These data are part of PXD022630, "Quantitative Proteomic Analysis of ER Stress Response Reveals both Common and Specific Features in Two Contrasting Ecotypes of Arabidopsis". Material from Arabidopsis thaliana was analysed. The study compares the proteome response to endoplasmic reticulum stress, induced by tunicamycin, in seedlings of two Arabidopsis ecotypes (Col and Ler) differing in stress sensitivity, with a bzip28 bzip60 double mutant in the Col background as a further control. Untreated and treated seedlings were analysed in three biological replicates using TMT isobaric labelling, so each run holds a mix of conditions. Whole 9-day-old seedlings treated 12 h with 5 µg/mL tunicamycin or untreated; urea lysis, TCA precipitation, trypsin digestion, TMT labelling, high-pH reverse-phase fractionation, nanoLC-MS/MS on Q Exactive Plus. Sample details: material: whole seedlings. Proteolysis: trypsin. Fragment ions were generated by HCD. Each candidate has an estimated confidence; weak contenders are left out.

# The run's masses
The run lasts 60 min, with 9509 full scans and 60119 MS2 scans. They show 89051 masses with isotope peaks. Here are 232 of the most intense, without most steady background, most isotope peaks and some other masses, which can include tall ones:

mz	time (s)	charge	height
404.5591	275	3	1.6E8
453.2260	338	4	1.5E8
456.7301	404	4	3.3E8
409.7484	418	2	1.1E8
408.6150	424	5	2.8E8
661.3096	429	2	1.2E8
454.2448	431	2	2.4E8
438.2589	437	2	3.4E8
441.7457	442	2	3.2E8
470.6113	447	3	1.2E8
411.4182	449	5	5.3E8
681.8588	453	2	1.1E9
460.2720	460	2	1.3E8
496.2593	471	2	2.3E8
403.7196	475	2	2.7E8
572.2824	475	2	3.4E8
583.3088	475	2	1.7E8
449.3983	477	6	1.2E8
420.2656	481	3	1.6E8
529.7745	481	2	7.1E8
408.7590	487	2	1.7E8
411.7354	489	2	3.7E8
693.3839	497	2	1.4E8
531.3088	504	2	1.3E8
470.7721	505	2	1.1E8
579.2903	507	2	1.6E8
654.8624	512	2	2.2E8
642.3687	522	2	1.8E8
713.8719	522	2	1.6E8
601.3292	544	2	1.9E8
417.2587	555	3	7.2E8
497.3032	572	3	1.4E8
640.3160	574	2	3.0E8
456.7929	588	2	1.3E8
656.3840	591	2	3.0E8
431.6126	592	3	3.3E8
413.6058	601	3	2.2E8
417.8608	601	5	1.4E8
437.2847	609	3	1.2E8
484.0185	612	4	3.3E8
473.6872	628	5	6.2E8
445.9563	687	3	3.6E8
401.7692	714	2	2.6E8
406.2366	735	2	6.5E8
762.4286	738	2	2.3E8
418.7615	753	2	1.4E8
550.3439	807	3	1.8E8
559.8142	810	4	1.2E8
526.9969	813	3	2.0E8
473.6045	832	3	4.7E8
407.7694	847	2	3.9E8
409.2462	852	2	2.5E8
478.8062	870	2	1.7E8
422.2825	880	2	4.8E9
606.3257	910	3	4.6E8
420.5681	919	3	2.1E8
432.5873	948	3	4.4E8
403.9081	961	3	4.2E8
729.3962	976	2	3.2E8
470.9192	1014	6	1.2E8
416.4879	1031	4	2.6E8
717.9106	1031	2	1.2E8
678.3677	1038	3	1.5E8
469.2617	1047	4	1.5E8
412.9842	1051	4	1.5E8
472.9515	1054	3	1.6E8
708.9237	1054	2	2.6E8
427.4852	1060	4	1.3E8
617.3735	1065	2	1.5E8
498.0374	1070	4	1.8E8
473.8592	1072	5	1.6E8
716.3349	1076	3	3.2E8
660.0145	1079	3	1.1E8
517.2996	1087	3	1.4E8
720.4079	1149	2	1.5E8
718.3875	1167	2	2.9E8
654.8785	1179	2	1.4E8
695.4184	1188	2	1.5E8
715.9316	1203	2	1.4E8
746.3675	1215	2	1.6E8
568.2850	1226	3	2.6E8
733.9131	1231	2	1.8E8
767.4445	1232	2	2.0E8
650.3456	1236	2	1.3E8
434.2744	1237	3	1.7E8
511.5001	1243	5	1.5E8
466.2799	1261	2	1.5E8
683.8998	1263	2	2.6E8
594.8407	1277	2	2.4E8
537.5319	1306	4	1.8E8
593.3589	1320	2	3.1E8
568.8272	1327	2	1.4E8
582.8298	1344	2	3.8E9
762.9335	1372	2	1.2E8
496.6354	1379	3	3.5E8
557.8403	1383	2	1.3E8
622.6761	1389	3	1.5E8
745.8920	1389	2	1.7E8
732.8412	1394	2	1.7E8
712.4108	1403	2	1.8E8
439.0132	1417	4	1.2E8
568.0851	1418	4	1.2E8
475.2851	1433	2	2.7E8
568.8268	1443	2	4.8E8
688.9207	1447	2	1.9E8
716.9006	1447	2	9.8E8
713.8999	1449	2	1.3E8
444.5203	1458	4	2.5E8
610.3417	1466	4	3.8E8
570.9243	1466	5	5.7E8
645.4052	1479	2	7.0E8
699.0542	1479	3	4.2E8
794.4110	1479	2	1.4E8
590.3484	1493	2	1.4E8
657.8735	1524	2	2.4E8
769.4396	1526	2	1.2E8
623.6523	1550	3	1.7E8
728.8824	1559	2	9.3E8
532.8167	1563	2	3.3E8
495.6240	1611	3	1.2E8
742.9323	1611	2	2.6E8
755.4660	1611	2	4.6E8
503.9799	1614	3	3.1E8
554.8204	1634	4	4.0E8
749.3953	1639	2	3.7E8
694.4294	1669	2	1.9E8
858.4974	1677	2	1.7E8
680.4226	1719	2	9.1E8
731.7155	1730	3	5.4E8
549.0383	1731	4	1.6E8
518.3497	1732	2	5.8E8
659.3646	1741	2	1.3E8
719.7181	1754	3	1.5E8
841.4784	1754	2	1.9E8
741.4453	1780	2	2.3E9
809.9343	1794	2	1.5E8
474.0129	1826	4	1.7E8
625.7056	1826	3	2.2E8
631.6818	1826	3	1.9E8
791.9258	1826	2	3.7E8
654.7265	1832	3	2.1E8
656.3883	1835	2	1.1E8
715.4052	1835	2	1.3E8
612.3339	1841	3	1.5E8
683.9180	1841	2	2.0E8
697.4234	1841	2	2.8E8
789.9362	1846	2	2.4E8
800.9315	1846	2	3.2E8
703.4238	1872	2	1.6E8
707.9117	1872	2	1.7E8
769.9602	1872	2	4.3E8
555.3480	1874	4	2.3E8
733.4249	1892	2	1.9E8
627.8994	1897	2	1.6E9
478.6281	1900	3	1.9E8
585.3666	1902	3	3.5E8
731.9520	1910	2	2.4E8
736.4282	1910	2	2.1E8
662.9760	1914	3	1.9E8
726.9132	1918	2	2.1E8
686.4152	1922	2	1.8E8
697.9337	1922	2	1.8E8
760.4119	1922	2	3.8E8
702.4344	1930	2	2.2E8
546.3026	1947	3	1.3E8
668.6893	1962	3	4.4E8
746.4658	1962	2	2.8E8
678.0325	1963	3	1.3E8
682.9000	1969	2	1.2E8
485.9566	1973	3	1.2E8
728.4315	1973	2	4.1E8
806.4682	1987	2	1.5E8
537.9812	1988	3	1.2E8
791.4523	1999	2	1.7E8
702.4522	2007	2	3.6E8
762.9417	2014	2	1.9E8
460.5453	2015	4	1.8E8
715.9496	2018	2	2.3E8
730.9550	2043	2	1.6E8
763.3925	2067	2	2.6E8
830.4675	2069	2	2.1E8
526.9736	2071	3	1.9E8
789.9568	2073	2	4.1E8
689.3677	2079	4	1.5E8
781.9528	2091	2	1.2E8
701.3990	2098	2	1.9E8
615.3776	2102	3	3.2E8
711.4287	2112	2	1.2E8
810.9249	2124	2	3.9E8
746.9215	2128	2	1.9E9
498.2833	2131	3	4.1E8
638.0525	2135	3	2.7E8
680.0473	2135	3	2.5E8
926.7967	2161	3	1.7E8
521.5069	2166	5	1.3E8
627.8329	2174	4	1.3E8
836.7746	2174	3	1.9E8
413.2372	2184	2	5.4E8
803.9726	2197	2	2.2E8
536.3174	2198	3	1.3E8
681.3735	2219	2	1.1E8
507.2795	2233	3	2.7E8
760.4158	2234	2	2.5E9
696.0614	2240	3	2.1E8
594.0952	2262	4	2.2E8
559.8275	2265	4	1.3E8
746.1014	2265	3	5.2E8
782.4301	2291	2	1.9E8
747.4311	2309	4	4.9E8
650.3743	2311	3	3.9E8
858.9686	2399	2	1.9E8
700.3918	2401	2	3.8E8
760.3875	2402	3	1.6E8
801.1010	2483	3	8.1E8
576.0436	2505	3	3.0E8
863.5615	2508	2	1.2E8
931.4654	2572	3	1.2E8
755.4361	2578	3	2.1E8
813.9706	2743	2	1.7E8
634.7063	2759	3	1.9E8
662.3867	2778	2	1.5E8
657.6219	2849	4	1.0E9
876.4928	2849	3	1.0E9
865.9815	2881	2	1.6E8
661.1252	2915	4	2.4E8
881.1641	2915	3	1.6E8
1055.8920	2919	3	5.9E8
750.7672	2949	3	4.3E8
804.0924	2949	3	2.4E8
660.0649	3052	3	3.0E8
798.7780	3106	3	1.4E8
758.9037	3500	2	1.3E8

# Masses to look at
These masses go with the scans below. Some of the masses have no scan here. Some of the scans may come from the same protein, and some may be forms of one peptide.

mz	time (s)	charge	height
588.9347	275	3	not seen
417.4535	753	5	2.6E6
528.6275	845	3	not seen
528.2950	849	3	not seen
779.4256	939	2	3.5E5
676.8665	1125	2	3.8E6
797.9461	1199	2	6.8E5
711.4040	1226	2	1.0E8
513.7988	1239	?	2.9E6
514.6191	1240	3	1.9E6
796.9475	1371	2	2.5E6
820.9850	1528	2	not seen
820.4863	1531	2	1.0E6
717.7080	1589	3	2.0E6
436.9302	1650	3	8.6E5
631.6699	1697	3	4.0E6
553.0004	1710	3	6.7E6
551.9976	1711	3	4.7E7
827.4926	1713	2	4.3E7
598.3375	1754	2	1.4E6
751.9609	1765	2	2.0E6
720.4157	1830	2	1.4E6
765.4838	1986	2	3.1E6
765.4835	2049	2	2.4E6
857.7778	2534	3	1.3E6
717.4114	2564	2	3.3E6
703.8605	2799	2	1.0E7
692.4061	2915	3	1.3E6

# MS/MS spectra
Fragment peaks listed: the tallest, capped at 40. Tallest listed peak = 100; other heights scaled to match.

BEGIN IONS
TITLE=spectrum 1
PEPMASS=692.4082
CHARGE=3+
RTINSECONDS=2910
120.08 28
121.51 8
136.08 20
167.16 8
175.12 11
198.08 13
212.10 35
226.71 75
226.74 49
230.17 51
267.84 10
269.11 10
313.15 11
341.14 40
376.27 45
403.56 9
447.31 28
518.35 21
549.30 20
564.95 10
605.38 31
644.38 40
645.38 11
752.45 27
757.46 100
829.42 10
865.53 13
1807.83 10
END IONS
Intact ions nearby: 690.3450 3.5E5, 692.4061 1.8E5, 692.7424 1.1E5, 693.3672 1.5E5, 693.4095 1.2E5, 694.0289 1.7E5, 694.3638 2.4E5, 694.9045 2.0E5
Matched peaks: 120.08 is imm. F, 212.10 is internal-PN, 230.17 is whole tag, 341.14 is internal-PNE, 376.27 is y1, 447.31 is y2, 518.35 is y3, 605.38 is y4, 644.38 is b4, 645.38 is b4 13C, 752.45 is y5, 757.46 is b5, 865.53 is y6
Match: (tmt)-VTVDLPNELLFSAAK(tmt)
Probability correct: 0.99

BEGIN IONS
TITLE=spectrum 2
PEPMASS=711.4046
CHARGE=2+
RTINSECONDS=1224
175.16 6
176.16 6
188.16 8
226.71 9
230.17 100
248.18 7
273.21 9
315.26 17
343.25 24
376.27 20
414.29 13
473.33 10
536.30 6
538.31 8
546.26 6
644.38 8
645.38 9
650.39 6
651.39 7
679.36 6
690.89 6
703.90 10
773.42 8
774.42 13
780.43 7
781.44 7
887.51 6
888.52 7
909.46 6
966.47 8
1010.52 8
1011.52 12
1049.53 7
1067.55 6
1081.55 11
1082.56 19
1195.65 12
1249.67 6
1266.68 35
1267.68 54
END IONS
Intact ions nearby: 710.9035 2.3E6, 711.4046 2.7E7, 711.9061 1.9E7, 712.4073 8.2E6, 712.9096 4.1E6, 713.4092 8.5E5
Matched peaks: 230.17 is whole tag, 315.26 is a1, 343.25 is b1, 376.27 is y1, 414.29 is b2, 536.30 is y2, 644.38 is b4, 773.42 is b5
Match: (tmt)-LATEELC(cam)K(tmt)
Probability correct: 0.99

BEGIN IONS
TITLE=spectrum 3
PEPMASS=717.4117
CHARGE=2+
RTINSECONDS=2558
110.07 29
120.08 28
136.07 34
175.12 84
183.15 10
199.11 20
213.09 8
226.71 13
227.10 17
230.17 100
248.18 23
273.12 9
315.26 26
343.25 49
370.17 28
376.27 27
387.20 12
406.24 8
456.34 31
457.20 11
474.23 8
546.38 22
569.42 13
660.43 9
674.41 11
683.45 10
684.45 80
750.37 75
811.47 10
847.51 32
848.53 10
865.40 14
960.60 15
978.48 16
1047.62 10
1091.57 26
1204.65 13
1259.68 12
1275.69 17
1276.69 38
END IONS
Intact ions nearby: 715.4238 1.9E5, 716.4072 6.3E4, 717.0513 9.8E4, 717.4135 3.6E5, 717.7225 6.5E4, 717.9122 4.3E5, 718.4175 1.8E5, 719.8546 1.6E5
Matched peaks: 136.07 is imm. Y, 175.12 is y1, 213.09 is internal-PD, 230.17 is whole tag, 273.12 is y2-NH3, 315.26 is a1, 343.25 is b1, 370.17 is y3-NH3, 387.20 is y3, 456.34 is b2, 457.20 is y4-NH3, 474.23 is y4, 569.42 is b3, 684.45 is b4, 750.37 is y6, 847.51 is b5, 865.40 is y7, 960.60 is b6, 978.48 is y8, 1047.62 is b7, 1091.57 is y9
Match: (tmt)-LLLDYLSPDR
Probability correct: 0.99

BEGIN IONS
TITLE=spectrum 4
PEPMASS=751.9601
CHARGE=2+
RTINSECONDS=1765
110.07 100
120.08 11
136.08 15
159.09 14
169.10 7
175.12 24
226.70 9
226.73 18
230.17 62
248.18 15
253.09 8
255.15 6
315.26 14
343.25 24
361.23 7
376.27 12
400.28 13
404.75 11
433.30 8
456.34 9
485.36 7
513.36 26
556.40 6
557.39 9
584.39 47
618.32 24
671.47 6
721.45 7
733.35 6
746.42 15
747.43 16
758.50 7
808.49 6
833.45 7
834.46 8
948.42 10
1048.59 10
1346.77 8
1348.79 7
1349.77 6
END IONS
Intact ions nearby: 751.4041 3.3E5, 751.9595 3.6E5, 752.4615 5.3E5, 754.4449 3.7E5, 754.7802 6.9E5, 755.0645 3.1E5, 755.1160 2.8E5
Matched peaks: 230.17 is whole tag, 315.26 is a1, 343.25 is b1, 376.27 is y1, 433.30 is y2, 456.34 is b2, 557.39 is b3, 746.42 is y5, 833.45 is y6, 834.46 is y6 13C
Match: (tmt)-LITLSPSEGK(tmt)
Probability correct: 0.99
Apparently also in the isolation window: (tmt)-IGIAHSPAWFEAHDLADSQDGASIDR, charge 4, m/z 752.87; its peaks: 175.12 is y1, 400.28 is b2, 513.36 is b3, 584.39 is b4, 618.32 is y6, 721.45 is b5, 733.35 is y7, 808.49 is b6

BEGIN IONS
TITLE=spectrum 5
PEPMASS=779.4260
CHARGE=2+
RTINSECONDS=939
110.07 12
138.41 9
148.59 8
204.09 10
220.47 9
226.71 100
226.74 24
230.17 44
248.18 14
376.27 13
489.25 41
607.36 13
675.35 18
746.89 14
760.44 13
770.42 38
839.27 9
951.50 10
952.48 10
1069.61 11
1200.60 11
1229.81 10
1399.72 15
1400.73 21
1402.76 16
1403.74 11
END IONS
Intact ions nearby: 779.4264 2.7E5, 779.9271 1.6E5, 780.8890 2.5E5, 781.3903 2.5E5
Matched peaks: 230.17 is whole tag, 376.27 is y1, 489.25 is b3, 607.36 is y4, 675.35 is b5, 770.42 is y5, 951.50 is b7, 1069.61 is y8
Match: (tmt)-GSDVSLYGSSK(tmt)
Probability correct: 0.99

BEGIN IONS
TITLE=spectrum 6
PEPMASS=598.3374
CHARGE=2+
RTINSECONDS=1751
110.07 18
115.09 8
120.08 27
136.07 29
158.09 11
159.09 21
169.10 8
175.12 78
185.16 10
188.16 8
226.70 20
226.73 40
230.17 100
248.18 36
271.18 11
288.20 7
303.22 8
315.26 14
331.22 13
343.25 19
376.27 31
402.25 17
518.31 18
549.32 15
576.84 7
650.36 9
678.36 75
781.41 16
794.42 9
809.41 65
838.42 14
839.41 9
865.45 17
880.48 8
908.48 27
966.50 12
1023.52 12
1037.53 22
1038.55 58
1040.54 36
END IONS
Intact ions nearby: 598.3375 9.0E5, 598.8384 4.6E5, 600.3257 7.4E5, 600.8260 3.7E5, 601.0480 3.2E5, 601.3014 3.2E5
Matched peaks: 120.08 is imm. F, 158.09 is y1-NH3, 175.12 is y1, 230.17 is whole tag, 271.18 is y2-NH3, 288.20 is y2, 303.22 is a1, 331.22 is b1, 402.25 is b2, 518.31 is y4, 549.32 is b3, 650.36 is a4, 678.36 is b4, 781.41 is a5, 794.42 is y6, 809.41 is b5, 865.45 is y7, 880.48 is a6, 908.48 is b6
Match: (tmt)-TAFEMVIR
Probability correct: 0.99

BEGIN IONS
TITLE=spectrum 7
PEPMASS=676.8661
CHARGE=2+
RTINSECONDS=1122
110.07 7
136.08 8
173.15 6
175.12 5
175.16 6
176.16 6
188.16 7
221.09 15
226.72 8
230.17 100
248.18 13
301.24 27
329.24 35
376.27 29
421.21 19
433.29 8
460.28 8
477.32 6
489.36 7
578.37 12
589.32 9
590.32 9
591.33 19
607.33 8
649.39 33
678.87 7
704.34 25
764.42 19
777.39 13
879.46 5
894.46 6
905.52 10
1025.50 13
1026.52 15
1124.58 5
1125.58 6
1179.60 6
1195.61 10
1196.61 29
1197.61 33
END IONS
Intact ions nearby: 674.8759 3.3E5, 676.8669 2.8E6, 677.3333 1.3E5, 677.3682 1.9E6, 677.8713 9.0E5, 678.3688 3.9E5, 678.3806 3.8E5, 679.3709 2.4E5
Matched peaks: 230.17 is whole tag, 301.24 is a1, 329.24 is b1, 376.27 is y1, 460.28 is b2, 489.36 is y2, 589.32 is b3, 649.39 is y3, 704.34 is b4
Match: (tmt)-VMEN(deam)C(cam)LK(tmt)
Probability correct: 0.99

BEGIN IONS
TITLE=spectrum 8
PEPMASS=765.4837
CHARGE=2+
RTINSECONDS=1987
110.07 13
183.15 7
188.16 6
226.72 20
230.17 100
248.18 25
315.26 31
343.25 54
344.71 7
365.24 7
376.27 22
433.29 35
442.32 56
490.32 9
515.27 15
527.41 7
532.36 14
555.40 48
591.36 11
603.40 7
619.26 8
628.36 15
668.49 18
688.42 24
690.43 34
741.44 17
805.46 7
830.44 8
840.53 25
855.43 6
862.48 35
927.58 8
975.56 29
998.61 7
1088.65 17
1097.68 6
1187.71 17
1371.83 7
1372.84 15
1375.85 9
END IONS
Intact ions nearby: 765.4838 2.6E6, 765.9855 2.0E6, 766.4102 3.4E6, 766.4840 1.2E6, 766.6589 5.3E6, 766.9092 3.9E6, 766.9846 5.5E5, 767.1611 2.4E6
Matched peaks: 230.17 is whole tag, 315.26 is a1, 343.25 is b1, 376.27 is y1, 433.29 is y2, 442.32 is b2, 527.41 is a3, 532.36 is y3, 555.40 is b3, 603.40 is y4, 668.49 is b4, 690.43 is y5, 805.46 is y6, 840.53 is b6, 862.48 is y7, 927.58 is b7, 975.56 is y8, 998.61 is b8, 1088.65 is y9, 1187.71 is y10
Match: (tmt)-IVIIGDSAVGK(tmt)
Probability correct: 0.90
Runners-up: (tmt)-IVLIGDSAVGK(tmt) 0.10
I/L variants: identical fragment masses.

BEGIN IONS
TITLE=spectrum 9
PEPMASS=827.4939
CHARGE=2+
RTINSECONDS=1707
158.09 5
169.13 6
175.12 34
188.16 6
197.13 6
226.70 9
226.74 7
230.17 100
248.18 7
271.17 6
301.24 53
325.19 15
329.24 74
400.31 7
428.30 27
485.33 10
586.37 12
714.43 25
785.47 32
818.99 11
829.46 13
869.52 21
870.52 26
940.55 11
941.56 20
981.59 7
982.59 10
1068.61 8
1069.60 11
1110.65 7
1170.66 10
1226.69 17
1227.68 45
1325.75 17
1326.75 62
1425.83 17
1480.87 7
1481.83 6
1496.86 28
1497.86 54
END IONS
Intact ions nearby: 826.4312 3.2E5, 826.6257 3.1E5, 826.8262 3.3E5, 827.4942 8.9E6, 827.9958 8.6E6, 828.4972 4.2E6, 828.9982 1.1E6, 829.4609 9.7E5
Matched peaks: 158.09 is y1-NH3, 169.13 is internal-PV-CO, 175.12 is y1, 197.13 is internal-PV, 230.17 is whole tag, 271.17 is y2-NH3, 301.24 is a1, 325.19 is internal-PVQ, 329.24 is b1, 400.31 is a2, 428.30 is b2, 485.33 is b3, 586.37 is b4, 714.43 is b5, 785.47 is b6, 869.52 is y8, 940.55 is y9, 981.59 is b8, 1068.61 is y10, 1226.69 is y12, 1325.75 is y13
Match: (tmt)-VVGTQAPVQLGSLR
Probability correct: 0.99

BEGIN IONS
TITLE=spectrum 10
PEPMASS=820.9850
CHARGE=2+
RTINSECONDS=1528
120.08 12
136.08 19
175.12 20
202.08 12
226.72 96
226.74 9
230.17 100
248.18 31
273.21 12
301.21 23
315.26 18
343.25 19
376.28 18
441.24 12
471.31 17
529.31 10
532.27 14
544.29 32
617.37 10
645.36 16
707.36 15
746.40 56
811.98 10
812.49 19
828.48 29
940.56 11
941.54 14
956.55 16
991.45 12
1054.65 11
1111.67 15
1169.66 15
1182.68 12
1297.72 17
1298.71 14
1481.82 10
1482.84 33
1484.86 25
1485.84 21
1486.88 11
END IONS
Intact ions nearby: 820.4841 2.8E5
Matched peaks: 175.12 is y1, 230.17 is whole tag, 315.26 is a1, 343.25 is b1, 441.24 is y4-NH3, 471.31 is b2, 529.31 is y5, 811.98 is prec-NH3++, 812.49 is y8, 828.48 is b5, 940.56 is y9, 1054.65 is b7, 1111.67 is b8, 1169.66 is y11, 1182.68 is b9, 1297.72 is y12, 1298.71 is y12 13C
Match: (tmt)-LQTQQILGAPVSR as its M+1 isotope
Probability correct: 0.99

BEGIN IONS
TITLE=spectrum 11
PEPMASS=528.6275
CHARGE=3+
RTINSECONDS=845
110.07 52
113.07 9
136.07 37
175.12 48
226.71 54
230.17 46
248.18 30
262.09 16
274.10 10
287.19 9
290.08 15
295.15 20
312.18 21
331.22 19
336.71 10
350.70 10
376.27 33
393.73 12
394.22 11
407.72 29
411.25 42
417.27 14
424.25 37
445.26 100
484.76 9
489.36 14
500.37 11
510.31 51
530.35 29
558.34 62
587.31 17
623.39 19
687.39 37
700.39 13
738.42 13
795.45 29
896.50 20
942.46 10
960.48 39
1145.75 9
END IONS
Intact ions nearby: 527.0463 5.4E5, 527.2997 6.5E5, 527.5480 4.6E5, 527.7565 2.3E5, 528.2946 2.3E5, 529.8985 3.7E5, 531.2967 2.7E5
Matched peaks: 110.07 is imm. H, 175.12 is y1, 230.17 is whole tag, 274.10 is internal-TGD, 295.15 is y2-NH3, 312.18 is y2, 331.22 is b1, 394.22 is y3-NH3, 411.25 is y3, 417.27 is a2, 445.26 is b2, 510.31 is y4, 530.35 is a3, 558.34 is b3, 623.39 is y5, 687.39 is b4, 738.42 is y6, 795.45 is y7, 896.50 is y8, 942.46 is b7-H2O, 960.48 is b7
Match: (tmt)-TNIETGDIVVHR as its M+1 isotope
Probability correct: 0.99

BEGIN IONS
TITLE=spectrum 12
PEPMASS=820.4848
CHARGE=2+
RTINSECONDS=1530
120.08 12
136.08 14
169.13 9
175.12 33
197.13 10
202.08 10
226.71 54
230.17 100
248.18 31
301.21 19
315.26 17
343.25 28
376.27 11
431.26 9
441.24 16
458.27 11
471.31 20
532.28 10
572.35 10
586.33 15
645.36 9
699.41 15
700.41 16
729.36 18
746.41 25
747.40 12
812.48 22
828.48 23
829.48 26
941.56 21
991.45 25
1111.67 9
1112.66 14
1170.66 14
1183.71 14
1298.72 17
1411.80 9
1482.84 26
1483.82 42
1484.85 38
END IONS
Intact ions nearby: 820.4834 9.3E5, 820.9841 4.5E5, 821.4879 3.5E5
Matched peaks: 175.12 is y1, 230.17 is whole tag, 315.26 is a1, 343.25 is b1, 441.24 is y4-NH3, 458.27 is y4, 471.31 is b2, 572.35 is b3, 586.33 is y6, 699.41 is y7, 700.41 is b4, 812.48 is y8, 828.48 is b5, 941.56 is b6, 1111.67 is b8
Match: (tmt)-LQTQQILGAPVSR
Probability correct: 0.99

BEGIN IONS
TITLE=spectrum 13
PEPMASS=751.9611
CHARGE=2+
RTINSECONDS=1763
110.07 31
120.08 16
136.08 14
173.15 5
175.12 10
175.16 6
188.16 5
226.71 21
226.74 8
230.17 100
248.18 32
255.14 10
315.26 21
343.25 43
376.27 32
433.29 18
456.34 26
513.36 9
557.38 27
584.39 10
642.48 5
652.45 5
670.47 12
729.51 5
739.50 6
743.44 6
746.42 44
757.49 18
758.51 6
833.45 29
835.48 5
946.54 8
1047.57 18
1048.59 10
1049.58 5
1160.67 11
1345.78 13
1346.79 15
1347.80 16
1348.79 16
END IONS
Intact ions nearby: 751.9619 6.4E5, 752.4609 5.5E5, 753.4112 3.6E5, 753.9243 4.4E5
Same precursor as scan 4 and at about the same time. The peaks in common include that scan's b1, b2, b3, y1, y2, y5 and y6.
Matched peaks: 230.17 is whole tag, 315.26 is a1, 343.25 is b1, 376.27 is y1, 433.29 is y2, 456.34 is b2, 557.38 is b3, 642.48 is a4, 652.45 is b4-H2O, 670.47 is b4, 729.51 is a5, 739.50 is b5-H2O, 743.44 is prec-NH3++, 746.42 is y5, 757.49 is b5, 833.45 is y6, 946.54 is y7, 1047.57 is y8, 1048.59 is y8 13C, 1049.58 is y8 13C2, 1160.67 is y9
Match: (tmt)-LITLSPSEGK(tmt)
Probability correct: 0.99

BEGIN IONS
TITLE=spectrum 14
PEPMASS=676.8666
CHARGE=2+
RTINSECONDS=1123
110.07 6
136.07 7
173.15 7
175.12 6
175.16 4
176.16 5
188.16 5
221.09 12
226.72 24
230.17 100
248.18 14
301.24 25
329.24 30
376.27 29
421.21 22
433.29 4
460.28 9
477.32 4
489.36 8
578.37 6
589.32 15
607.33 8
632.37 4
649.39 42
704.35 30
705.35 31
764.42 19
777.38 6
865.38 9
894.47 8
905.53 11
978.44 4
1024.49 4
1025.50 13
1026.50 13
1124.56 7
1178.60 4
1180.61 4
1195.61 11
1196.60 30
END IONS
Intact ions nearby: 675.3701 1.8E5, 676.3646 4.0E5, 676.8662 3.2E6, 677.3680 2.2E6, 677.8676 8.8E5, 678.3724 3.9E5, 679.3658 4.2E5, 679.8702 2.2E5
The same precursor as scan 7 and at about the same time. Shared peaks include scan 7's b1, b2, b3, b4, y1, y2 and y3.
Matched peaks: 230.17 is whole tag, 301.24 is a1, 329.24 is b1, 376.27 is y1, 460.28 is b2, 489.36 is y2, 589.32 is b3, 632.37 is y3-NH3, 649.39 is y3, 704.35 is b4, 764.42 is y4, 1024.49 is y6
Match: (tmt)-VMEN(deam)C(cam)LK(tmt)
Probability correct: 0.99

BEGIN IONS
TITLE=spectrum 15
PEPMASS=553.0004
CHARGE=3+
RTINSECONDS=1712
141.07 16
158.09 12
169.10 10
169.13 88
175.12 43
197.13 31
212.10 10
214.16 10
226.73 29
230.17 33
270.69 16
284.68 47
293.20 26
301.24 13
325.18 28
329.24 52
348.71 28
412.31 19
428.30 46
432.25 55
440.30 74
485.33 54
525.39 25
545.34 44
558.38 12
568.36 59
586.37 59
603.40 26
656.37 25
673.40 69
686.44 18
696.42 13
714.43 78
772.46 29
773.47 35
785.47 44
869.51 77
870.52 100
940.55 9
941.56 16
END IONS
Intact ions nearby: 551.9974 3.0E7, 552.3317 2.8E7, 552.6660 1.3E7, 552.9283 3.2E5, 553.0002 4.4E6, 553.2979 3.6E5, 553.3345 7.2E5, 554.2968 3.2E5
Matched peaks: 158.09 is y1-NH3, 169.10 is internal-AP, 169.13 is internal-PV-CO, 175.12 is y1, 197.13 is internal-PV, 230.17 is whole tag, 301.24 is a1, 325.18 is internal-PVQ, 329.24 is b1, 428.30 is b2, 432.25 is y4, 485.33 is b3, 545.34 is y5, 558.38 is a4, 568.36 is b4-H2O, 586.37 is b4, 656.37 is y6-NH3, 673.40 is y6, 686.44 is a5, 696.42 is b5-H2O, 714.43 is b5, 772.46 is y7, 773.47 is y7 13C, 785.47 is b6, 869.51 is y8, 870.52 is y8 13C, 940.55 is y9, 941.56 is y9 13C
Match: (tmt)-VVGTQAPVQLGSLR as its M+3 isotope
Probability correct: 0.99

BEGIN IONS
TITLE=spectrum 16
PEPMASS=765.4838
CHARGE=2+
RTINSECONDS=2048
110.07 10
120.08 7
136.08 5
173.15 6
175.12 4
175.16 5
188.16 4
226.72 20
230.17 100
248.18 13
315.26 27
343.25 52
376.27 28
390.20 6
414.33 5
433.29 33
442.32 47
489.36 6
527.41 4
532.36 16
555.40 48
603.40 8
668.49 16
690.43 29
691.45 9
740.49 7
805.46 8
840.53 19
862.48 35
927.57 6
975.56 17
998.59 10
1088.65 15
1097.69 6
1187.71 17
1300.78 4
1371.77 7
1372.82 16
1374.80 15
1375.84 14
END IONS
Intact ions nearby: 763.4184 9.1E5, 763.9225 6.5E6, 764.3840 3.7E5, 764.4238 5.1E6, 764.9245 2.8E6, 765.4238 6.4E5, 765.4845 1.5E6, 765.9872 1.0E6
Same precursor as scan 8. Recurring here: that scan's y3, y4, y5, y6, y7, y8, y9 and y10.
Matched peaks: 230.17 is whole tag, 315.26 is a1, 343.25 is b1, 376.27 is y1, 414.33 is a2, 433.29 is y2, 442.32 is b2, 527.41 is a3, 532.36 is y3, 555.40 is b3, 603.40 is y4, 668.49 is b4, 690.43 is y5, 691.45 is y5 13C, 805.46 is y6, 840.53 is b6, 862.48 is y7, 927.57 is b7, 975.56 is y8, 1088.65 is y9, 1187.71 is y10
Match: (tmt)-IVIIGDSAVGK(tmt)
Probability correct: 0.90
Runners-up: (tmt)-IVLIGDSAVGK(tmt) 0.10
I/L variants: identical fragment masses.

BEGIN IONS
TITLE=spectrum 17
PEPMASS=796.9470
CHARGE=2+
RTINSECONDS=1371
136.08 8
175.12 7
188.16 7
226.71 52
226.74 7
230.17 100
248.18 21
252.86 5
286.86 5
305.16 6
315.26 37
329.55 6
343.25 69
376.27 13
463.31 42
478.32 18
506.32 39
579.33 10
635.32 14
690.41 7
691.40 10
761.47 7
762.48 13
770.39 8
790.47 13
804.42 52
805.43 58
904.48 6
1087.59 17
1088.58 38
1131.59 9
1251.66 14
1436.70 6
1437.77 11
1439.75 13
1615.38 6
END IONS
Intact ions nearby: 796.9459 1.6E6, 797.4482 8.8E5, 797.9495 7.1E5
Matched peaks: 136.08 is imm. Y, 230.17 is whole tag, 315.26 is a1, 343.25 is b1, 376.27 is y1, 463.31 is y2, 478.32 is a2, 506.32 is b2, 690.41 is b4, 804.42 is y5, 1087.59 is y8
Match: (tmt)-LYPSVPEDSK(tmt)
Probability correct: 0.99

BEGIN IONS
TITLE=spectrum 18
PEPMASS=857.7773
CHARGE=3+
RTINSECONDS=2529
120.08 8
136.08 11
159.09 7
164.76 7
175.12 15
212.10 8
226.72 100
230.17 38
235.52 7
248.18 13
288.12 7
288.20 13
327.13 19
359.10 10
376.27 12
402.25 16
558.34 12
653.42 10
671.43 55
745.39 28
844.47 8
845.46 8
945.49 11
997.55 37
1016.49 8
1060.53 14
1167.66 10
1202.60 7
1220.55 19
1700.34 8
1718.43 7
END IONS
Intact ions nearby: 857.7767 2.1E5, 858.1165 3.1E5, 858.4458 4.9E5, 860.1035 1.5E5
Matched peaks: 175.12 is y1, 212.10 is internal-PGG, 230.17 is whole tag, 327.13 is internal-PGGD, 402.25 is y3, 558.34 is b3, 653.42 is b4-H2O, 671.43 is b4, 745.39 is y6, 844.47 is y7, 845.46 is y7 13C, 945.49 is y8, 997.55 is b8, 1060.53 is y9, 1167.66 is b10, 1220.55 is y10
Match: (tmt)-LQSLPGGDIGALC(cam)DTVVEDVQR
Probability correct: 0.99

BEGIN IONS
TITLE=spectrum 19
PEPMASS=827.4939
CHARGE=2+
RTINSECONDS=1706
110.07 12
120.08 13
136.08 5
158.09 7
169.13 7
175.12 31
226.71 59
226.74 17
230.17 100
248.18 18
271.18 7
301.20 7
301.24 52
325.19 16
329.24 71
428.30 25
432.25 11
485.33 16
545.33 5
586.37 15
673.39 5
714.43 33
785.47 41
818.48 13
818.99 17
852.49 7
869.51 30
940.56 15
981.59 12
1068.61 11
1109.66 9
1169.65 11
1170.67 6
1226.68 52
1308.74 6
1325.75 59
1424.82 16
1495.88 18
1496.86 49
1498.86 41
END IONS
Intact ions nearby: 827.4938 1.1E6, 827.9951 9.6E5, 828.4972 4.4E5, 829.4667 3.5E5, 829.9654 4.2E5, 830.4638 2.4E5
The same precursor as scan 9 and at about the same time. Shared peaks include that scan's b6, b8, y1, y8, y9, y10, y12 and y13.
Matched peaks: 158.09 is y1-NH3, 175.12 is y1, 230.17 is whole tag, 271.18 is y2-NH3, 301.24 is a1, 325.19 is internal-PVQ, 329.24 is b1, 428.30 is b2, 432.25 is y4, 485.33 is b3, 545.33 is y5, 586.37 is b4, 673.39 is y6, 714.43 is b5, 785.47 is b6, 818.48 is prec-H2O++, 818.99 is prec-H2O++ 13C, 852.49 is y8-NH3, 869.51 is y8, 940.56 is y9, 981.59 is b8, 1068.61 is y10, 1169.65 is y11, 1226.68 is y12, 1325.75 is y13
Match: (tmt)-VVGTQAPVQLGSLR
Probability correct: 0.99

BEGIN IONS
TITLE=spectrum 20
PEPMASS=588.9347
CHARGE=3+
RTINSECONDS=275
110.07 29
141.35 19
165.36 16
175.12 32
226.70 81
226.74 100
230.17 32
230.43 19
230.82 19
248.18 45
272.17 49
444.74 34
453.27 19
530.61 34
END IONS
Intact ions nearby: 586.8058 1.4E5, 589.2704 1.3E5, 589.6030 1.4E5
Matched peaks: -
Match: unidentified

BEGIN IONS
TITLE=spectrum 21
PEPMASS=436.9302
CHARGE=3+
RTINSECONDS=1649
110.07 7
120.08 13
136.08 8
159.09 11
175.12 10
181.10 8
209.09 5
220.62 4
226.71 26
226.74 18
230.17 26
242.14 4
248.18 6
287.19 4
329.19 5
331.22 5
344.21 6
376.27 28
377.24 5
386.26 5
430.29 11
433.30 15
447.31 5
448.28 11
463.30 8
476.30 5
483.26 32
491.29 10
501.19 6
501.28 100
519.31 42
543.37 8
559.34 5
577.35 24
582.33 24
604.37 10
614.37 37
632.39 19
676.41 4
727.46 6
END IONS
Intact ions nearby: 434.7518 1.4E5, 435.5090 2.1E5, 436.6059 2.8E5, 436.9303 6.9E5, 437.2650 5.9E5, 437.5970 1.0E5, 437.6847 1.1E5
Matched peaks: 175.12 is y1, 230.17 is whole tag, 242.14 is y5++, 287.19 is b1, 329.19 is y3, 386.26 is b2, 483.26 is y5, 501.28 is b3, 582.33 is y6, 614.37 is b4, 727.46 is b5
Match: (tmt)-GVDILVAT(-h2o)PGR
Probability correct: 0.85
Runners-up: none of these 0.15

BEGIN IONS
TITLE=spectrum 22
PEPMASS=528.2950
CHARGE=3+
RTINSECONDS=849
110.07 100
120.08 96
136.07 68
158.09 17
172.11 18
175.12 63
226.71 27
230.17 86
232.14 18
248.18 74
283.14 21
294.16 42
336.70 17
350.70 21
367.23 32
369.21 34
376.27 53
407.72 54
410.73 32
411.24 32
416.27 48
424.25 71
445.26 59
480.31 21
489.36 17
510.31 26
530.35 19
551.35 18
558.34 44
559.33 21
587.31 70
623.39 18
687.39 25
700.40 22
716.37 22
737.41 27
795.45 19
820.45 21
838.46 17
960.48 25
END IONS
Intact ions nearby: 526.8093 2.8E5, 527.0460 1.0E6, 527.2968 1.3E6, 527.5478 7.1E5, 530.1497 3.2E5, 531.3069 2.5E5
Matched peaks: 110.07 is imm. H, 158.09 is y1-NH3, 175.12 is y1, 230.17 is whole tag, 411.24 is y3, 445.26 is b2, 510.31 is y4, 530.35 is a3, 558.34 is b3, 623.39 is y5, 687.39 is b4, 795.45 is y7, 960.48 is b7
Match: (tmt)-TNIETGDIVVHR
Probability correct: 0.99

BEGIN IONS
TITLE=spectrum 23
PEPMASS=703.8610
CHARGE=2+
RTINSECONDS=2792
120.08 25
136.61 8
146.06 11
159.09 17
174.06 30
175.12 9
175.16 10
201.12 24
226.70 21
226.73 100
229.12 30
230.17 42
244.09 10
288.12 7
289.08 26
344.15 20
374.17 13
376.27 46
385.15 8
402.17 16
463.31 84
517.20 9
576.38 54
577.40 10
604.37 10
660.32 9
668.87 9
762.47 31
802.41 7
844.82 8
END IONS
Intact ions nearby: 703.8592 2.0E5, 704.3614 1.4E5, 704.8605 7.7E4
Matched peaks: 146.06 is a1, 159.09 is imm. W, 174.06 is b1, 201.12 is internal-IS, 229.12 is internal-DL, 230.17 is whole tag, 244.09 is internal-DQ, 289.08 is b2, 344.15 is internal-DLD, 374.17 is a3, 376.27 is y1, 402.17 is b3, 463.31 is y2, 517.20 is b4, 762.47 is y4
Match: (ac)-MDLDQWISK(tmt)
Probability correct: 0.99

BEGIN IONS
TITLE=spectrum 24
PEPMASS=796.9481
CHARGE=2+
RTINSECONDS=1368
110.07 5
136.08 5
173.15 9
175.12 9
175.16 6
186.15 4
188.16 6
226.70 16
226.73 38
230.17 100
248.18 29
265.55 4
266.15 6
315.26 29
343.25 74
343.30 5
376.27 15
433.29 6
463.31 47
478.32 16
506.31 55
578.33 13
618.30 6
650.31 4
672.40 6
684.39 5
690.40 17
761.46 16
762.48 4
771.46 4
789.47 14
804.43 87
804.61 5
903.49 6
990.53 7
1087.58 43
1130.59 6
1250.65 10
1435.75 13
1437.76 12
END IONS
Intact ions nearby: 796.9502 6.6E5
Same precursor as scan 17 and at about the same time. The peaks in common include that scan's b1, b2, b4, y1, y2, y5 and y8.
Matched peaks: 136.08 is imm. Y, 230.17 is whole tag, 315.26 is a1, 343.25 is b1, 376.27 is y1, 463.31 is y2, 478.32 is a2, 506.31 is b2, 578.33 is y3, 690.40 is b4, 761.46 is a5, 762.48 is a5 13C, 771.46 is b5-H2O, 789.47 is b5, 804.43 is y5, 903.49 is y6, 990.53 is y7, 1087.58 is y8, 1130.59 is b8, 1250.65 is y9
Match: (tmt)-LYPSVPEDSK(tmt)
Probability correct: 0.99

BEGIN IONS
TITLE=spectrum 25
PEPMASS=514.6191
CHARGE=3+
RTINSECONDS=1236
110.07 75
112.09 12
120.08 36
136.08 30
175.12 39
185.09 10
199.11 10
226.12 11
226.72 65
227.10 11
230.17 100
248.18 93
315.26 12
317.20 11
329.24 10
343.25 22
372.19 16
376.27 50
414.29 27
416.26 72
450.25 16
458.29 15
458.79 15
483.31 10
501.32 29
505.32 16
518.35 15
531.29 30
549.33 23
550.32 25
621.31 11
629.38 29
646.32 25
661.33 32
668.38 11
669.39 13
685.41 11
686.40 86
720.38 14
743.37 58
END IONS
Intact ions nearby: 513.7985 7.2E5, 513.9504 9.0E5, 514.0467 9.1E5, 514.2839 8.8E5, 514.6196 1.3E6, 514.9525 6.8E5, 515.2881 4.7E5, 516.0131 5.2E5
Matched peaks: 112.09 is imm. R-NH3, 175.12 is y1, 230.17 is whole tag, 315.26 is a1, 343.25 is b1, 372.19 is y7++, 414.29 is b2, 416.26 is y4, 483.31 is b3-H2O, 501.32 is b3, 531.29 is y5, 629.38 is b4, 646.32 is y6, 686.40 is b5, 743.37 is y7
Match: (tmt)-IASQGLPDDAGIR
Probability correct: 0.99

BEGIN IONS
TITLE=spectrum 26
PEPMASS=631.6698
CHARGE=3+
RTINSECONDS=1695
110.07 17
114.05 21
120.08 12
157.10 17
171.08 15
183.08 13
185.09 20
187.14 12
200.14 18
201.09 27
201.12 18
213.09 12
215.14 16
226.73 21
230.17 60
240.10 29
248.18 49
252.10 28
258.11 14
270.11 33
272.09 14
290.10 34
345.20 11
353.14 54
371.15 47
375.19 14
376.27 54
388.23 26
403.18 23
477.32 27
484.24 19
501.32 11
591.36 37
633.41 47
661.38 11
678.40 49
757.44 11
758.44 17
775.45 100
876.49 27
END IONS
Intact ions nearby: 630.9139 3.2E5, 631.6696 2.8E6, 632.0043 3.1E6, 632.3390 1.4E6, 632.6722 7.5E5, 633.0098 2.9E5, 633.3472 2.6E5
Matched peaks: 114.05 is b1, 157.10 is internal-PS-CO, 183.08 is b2-H2O, 185.09 is internal-PS, 187.14 is internal-TI-CO, 201.09 is b2, 201.12 is internal-IS, 215.14 is internal-TI, 230.17 is whole tag, 270.11 is b3-H2O, 272.09 is internal-SSD-H2O, 290.10 is internal-SSD, 371.15 is b4-H2O, 376.27 is y1, 388.23 is y5++, 403.18 is internal-ISSD, 477.32 is y2, 484.24 is b5-H2O, 591.36 is y3, 678.40 is y4, 757.44 is y5-H2O, 775.45 is y5, 876.49 is y6
Match: (ac)-ASSTISSDIITPSNTK(tmt)
Probability correct: 0.99

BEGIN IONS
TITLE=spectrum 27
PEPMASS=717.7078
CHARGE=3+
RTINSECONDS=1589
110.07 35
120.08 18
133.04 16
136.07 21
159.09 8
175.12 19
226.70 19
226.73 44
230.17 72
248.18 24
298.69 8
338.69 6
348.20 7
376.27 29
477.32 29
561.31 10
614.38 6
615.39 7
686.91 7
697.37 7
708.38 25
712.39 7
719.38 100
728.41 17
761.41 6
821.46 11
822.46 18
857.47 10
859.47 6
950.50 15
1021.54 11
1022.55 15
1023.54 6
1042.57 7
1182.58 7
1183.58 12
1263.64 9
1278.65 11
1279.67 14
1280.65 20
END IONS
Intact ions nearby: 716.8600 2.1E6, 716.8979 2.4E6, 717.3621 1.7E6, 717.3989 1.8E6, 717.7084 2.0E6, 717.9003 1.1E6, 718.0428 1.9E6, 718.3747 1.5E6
Matched peaks: 110.07 is imm. H, 120.08 is imm. F, 133.04 is imm. C(cam), 230.17 is whole tag, 298.69 is y3-H2O++, 376.27 is y1, 477.32 is y2, 561.31 is b3, 614.38 is y3, 708.38 is b4, 728.41 is y4, 821.46 is b5, 857.47 is y5, 950.50 is b6, 1021.54 is b7
Match: (tmt)-ETTFLEAC(cam)IENHTK(tmt)
Probability correct: 0.99

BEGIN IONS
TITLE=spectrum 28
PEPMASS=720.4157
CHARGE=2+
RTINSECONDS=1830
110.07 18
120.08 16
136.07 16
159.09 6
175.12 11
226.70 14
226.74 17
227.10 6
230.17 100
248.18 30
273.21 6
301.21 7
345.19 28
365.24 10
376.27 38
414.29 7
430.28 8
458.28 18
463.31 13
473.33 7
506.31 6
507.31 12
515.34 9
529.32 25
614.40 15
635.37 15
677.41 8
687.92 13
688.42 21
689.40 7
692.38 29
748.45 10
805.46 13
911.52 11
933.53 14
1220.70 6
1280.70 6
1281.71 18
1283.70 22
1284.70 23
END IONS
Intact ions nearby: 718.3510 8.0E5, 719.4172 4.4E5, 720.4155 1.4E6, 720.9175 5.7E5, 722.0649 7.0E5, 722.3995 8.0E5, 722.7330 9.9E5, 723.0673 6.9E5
Matched peaks: 136.07 is imm. Y, 230.17 is whole tag, 345.19 is b1, 376.27 is y1, 430.28 is a2, 458.28 is b2, 507.31 is y2, 529.32 is b3, 635.37 is y3, 692.38 is b4, 748.45 is y4, 805.46 is b5, 911.52 is y5, 933.53 is b6
Match: (tmt)-DLAYLQMK(tmt)
Probability correct: 0.99

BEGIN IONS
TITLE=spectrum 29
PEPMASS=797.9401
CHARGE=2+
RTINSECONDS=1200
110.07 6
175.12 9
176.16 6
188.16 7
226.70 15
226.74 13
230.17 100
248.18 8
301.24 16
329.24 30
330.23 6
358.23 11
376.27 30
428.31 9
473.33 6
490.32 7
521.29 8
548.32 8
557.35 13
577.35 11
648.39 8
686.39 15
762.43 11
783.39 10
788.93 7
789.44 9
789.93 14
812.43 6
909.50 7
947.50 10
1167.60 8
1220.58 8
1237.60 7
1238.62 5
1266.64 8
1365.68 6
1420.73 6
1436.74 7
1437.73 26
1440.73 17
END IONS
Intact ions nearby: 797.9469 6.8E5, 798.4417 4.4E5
Matched peaks: 230.17 is whole tag, 301.24 is a1, 329.24 is b1, 376.27 is y1, 428.31 is b2, 490.32 is y2, 557.35 is b3, 577.35 is y3, 648.39 is y4, 686.39 is b4, 762.43 is y5, 788.93 is prec-H2O++, 789.44 is prec-NH3++, 789.93 is prec-NH3++ 13C, 909.50 is y6, 947.50 is b6, 1167.60 is y8, 1266.64 is y9
Match: (tmt)-VVEEFNASNK(tmt)
Probability correct: 0.99

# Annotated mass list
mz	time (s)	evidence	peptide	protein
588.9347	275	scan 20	unlabelled	-
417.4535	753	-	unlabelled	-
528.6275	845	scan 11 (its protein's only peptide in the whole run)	(tmt)-TNIETGDIVVHR as its M+1 isotope	REC3 (rests on one peptide)
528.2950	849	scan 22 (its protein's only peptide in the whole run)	(tmt)-TNIETGDIVVHR	REC3 (rests on one peptide)
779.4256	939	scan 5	(tmt)-GSDVSLYGSSK(tmt)	At5g28840
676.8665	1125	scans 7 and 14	(tmt)-VMEN(deam)C(cam)LK(tmt)	At5g28840
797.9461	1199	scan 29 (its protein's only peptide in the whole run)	(tmt)-VVEEFNASNK(tmt)	AAO1 (rests on one peptide)
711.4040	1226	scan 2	(tmt)-LATEELC(cam)K(tmt)	At5g28840
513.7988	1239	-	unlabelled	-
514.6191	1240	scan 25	(tmt)-IASQGLPDDAGIR	Ypt/Rab-GAP domain of gyp1p superfamily protein (Q9SVN9)
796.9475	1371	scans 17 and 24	(tmt)-LYPSVPEDSK(tmt)	CYP86A2 (or a close relative)
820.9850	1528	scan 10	(tmt)-LQTQQILGAPVSR as its M+1 isotope	Trafficking protein particle complex subunit 13 (A0A654F2Y3)
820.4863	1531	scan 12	(tmt)-LQTQQILGAPVSR	Trafficking protein particle complex subunit 13 (A0A654F2Y3)
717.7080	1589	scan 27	(tmt)-ETTFLEAC(cam)IENHTK(tmt)	Trafficking protein particle complex subunit 13 (A0A654F2Y3)
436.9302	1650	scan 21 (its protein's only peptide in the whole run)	(tmt)-GVDILVAT(-h2o)PGR	RH37 (or a close relative) (rests on one peptide)
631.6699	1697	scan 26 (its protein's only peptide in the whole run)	(ac)-ASSTISSDIITPSNTK(tmt)	At4g29120 (rests on one peptide)
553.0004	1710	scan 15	(tmt)-VVGTQAPVQLGSLR as its M+3 isotope	At5g28840
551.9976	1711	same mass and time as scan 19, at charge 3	(tmt)-VVGTQAPVQLGSLR	At5g28840
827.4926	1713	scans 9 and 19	(tmt)-VVGTQAPVQLGSLR	At5g28840
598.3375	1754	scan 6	(tmt)-TAFEMVIR	RABA5C (or a close relative)
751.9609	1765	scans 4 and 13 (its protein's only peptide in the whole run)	(tmt)-LITLSPSEGK(tmt)	At3g19800 (rests on one peptide)
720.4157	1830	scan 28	(tmt)-DLAYLQMK(tmt)	CYP86A2 (or a close relative)
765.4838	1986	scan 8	(tmt)-IVIIGDSAVGK(tmt)	RABA5C (or a close relative)
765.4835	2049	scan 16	(tmt)-IVIIGDSAVGK(tmt)	RABA5C (or a close relative)
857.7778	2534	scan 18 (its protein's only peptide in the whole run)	(tmt)-LQSLPGGDIGALC(cam)DTVVEDVQR	PHYE (rests on one peptide)
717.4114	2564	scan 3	(tmt)-LLLDYLSPDR	Ypt/Rab-GAP domain of gyp1p superfamily protein (Q9SVN9)
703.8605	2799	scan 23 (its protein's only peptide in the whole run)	(ac)-MDLDQWISK(tmt)	FYPP1 (or a close relative) (rests on one peptide)
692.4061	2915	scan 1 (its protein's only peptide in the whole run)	(tmt)-VTVDLPNELLFSAAK(tmt)	glucan endo-1,3-beta-D-glucosidase (Q9SHZ2) (rests on one peptide)

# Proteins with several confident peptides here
- Scans 2, 5, 7, 9, 14, 15 and 19: 4 peptides of GDP-mannose 3,5-epimerase (At5g28840, Q93VR3). These scans cover residues 81-87, 179-186 and 347-371 of its 377 residues.
- Scans 3 and 25: 2 peptides of Ypt/Rab-GAP domain of gyp1p superfamily protein (At4g13730, Q9SVN9). These scans cover residues 120-132 and 138-147 of its 449 residues.
- Scans 6, 8 and 16: 2 peptides of Ras-related protein RABA5c (RABA5C, P28187). These scans cover residues 15-25 and 164-171 of its 214 residues. Each could also come from a close relative.
- Scans 10, 12 and 27: 2 peptides of Trafficking protein particle complex subunit 13 (AN1_LOCUS11328, A0A654F2Y3). These scans cover residues 235-248 and 342-354 of its 468 residues.
- Scans 17, 24 and 28: 2 peptides of Cytochrome P450 86A2 (CYP86A2, O23066). These scans cover residues 378-387 and 463-470 of its 553 residues. Each could also come from a close relative.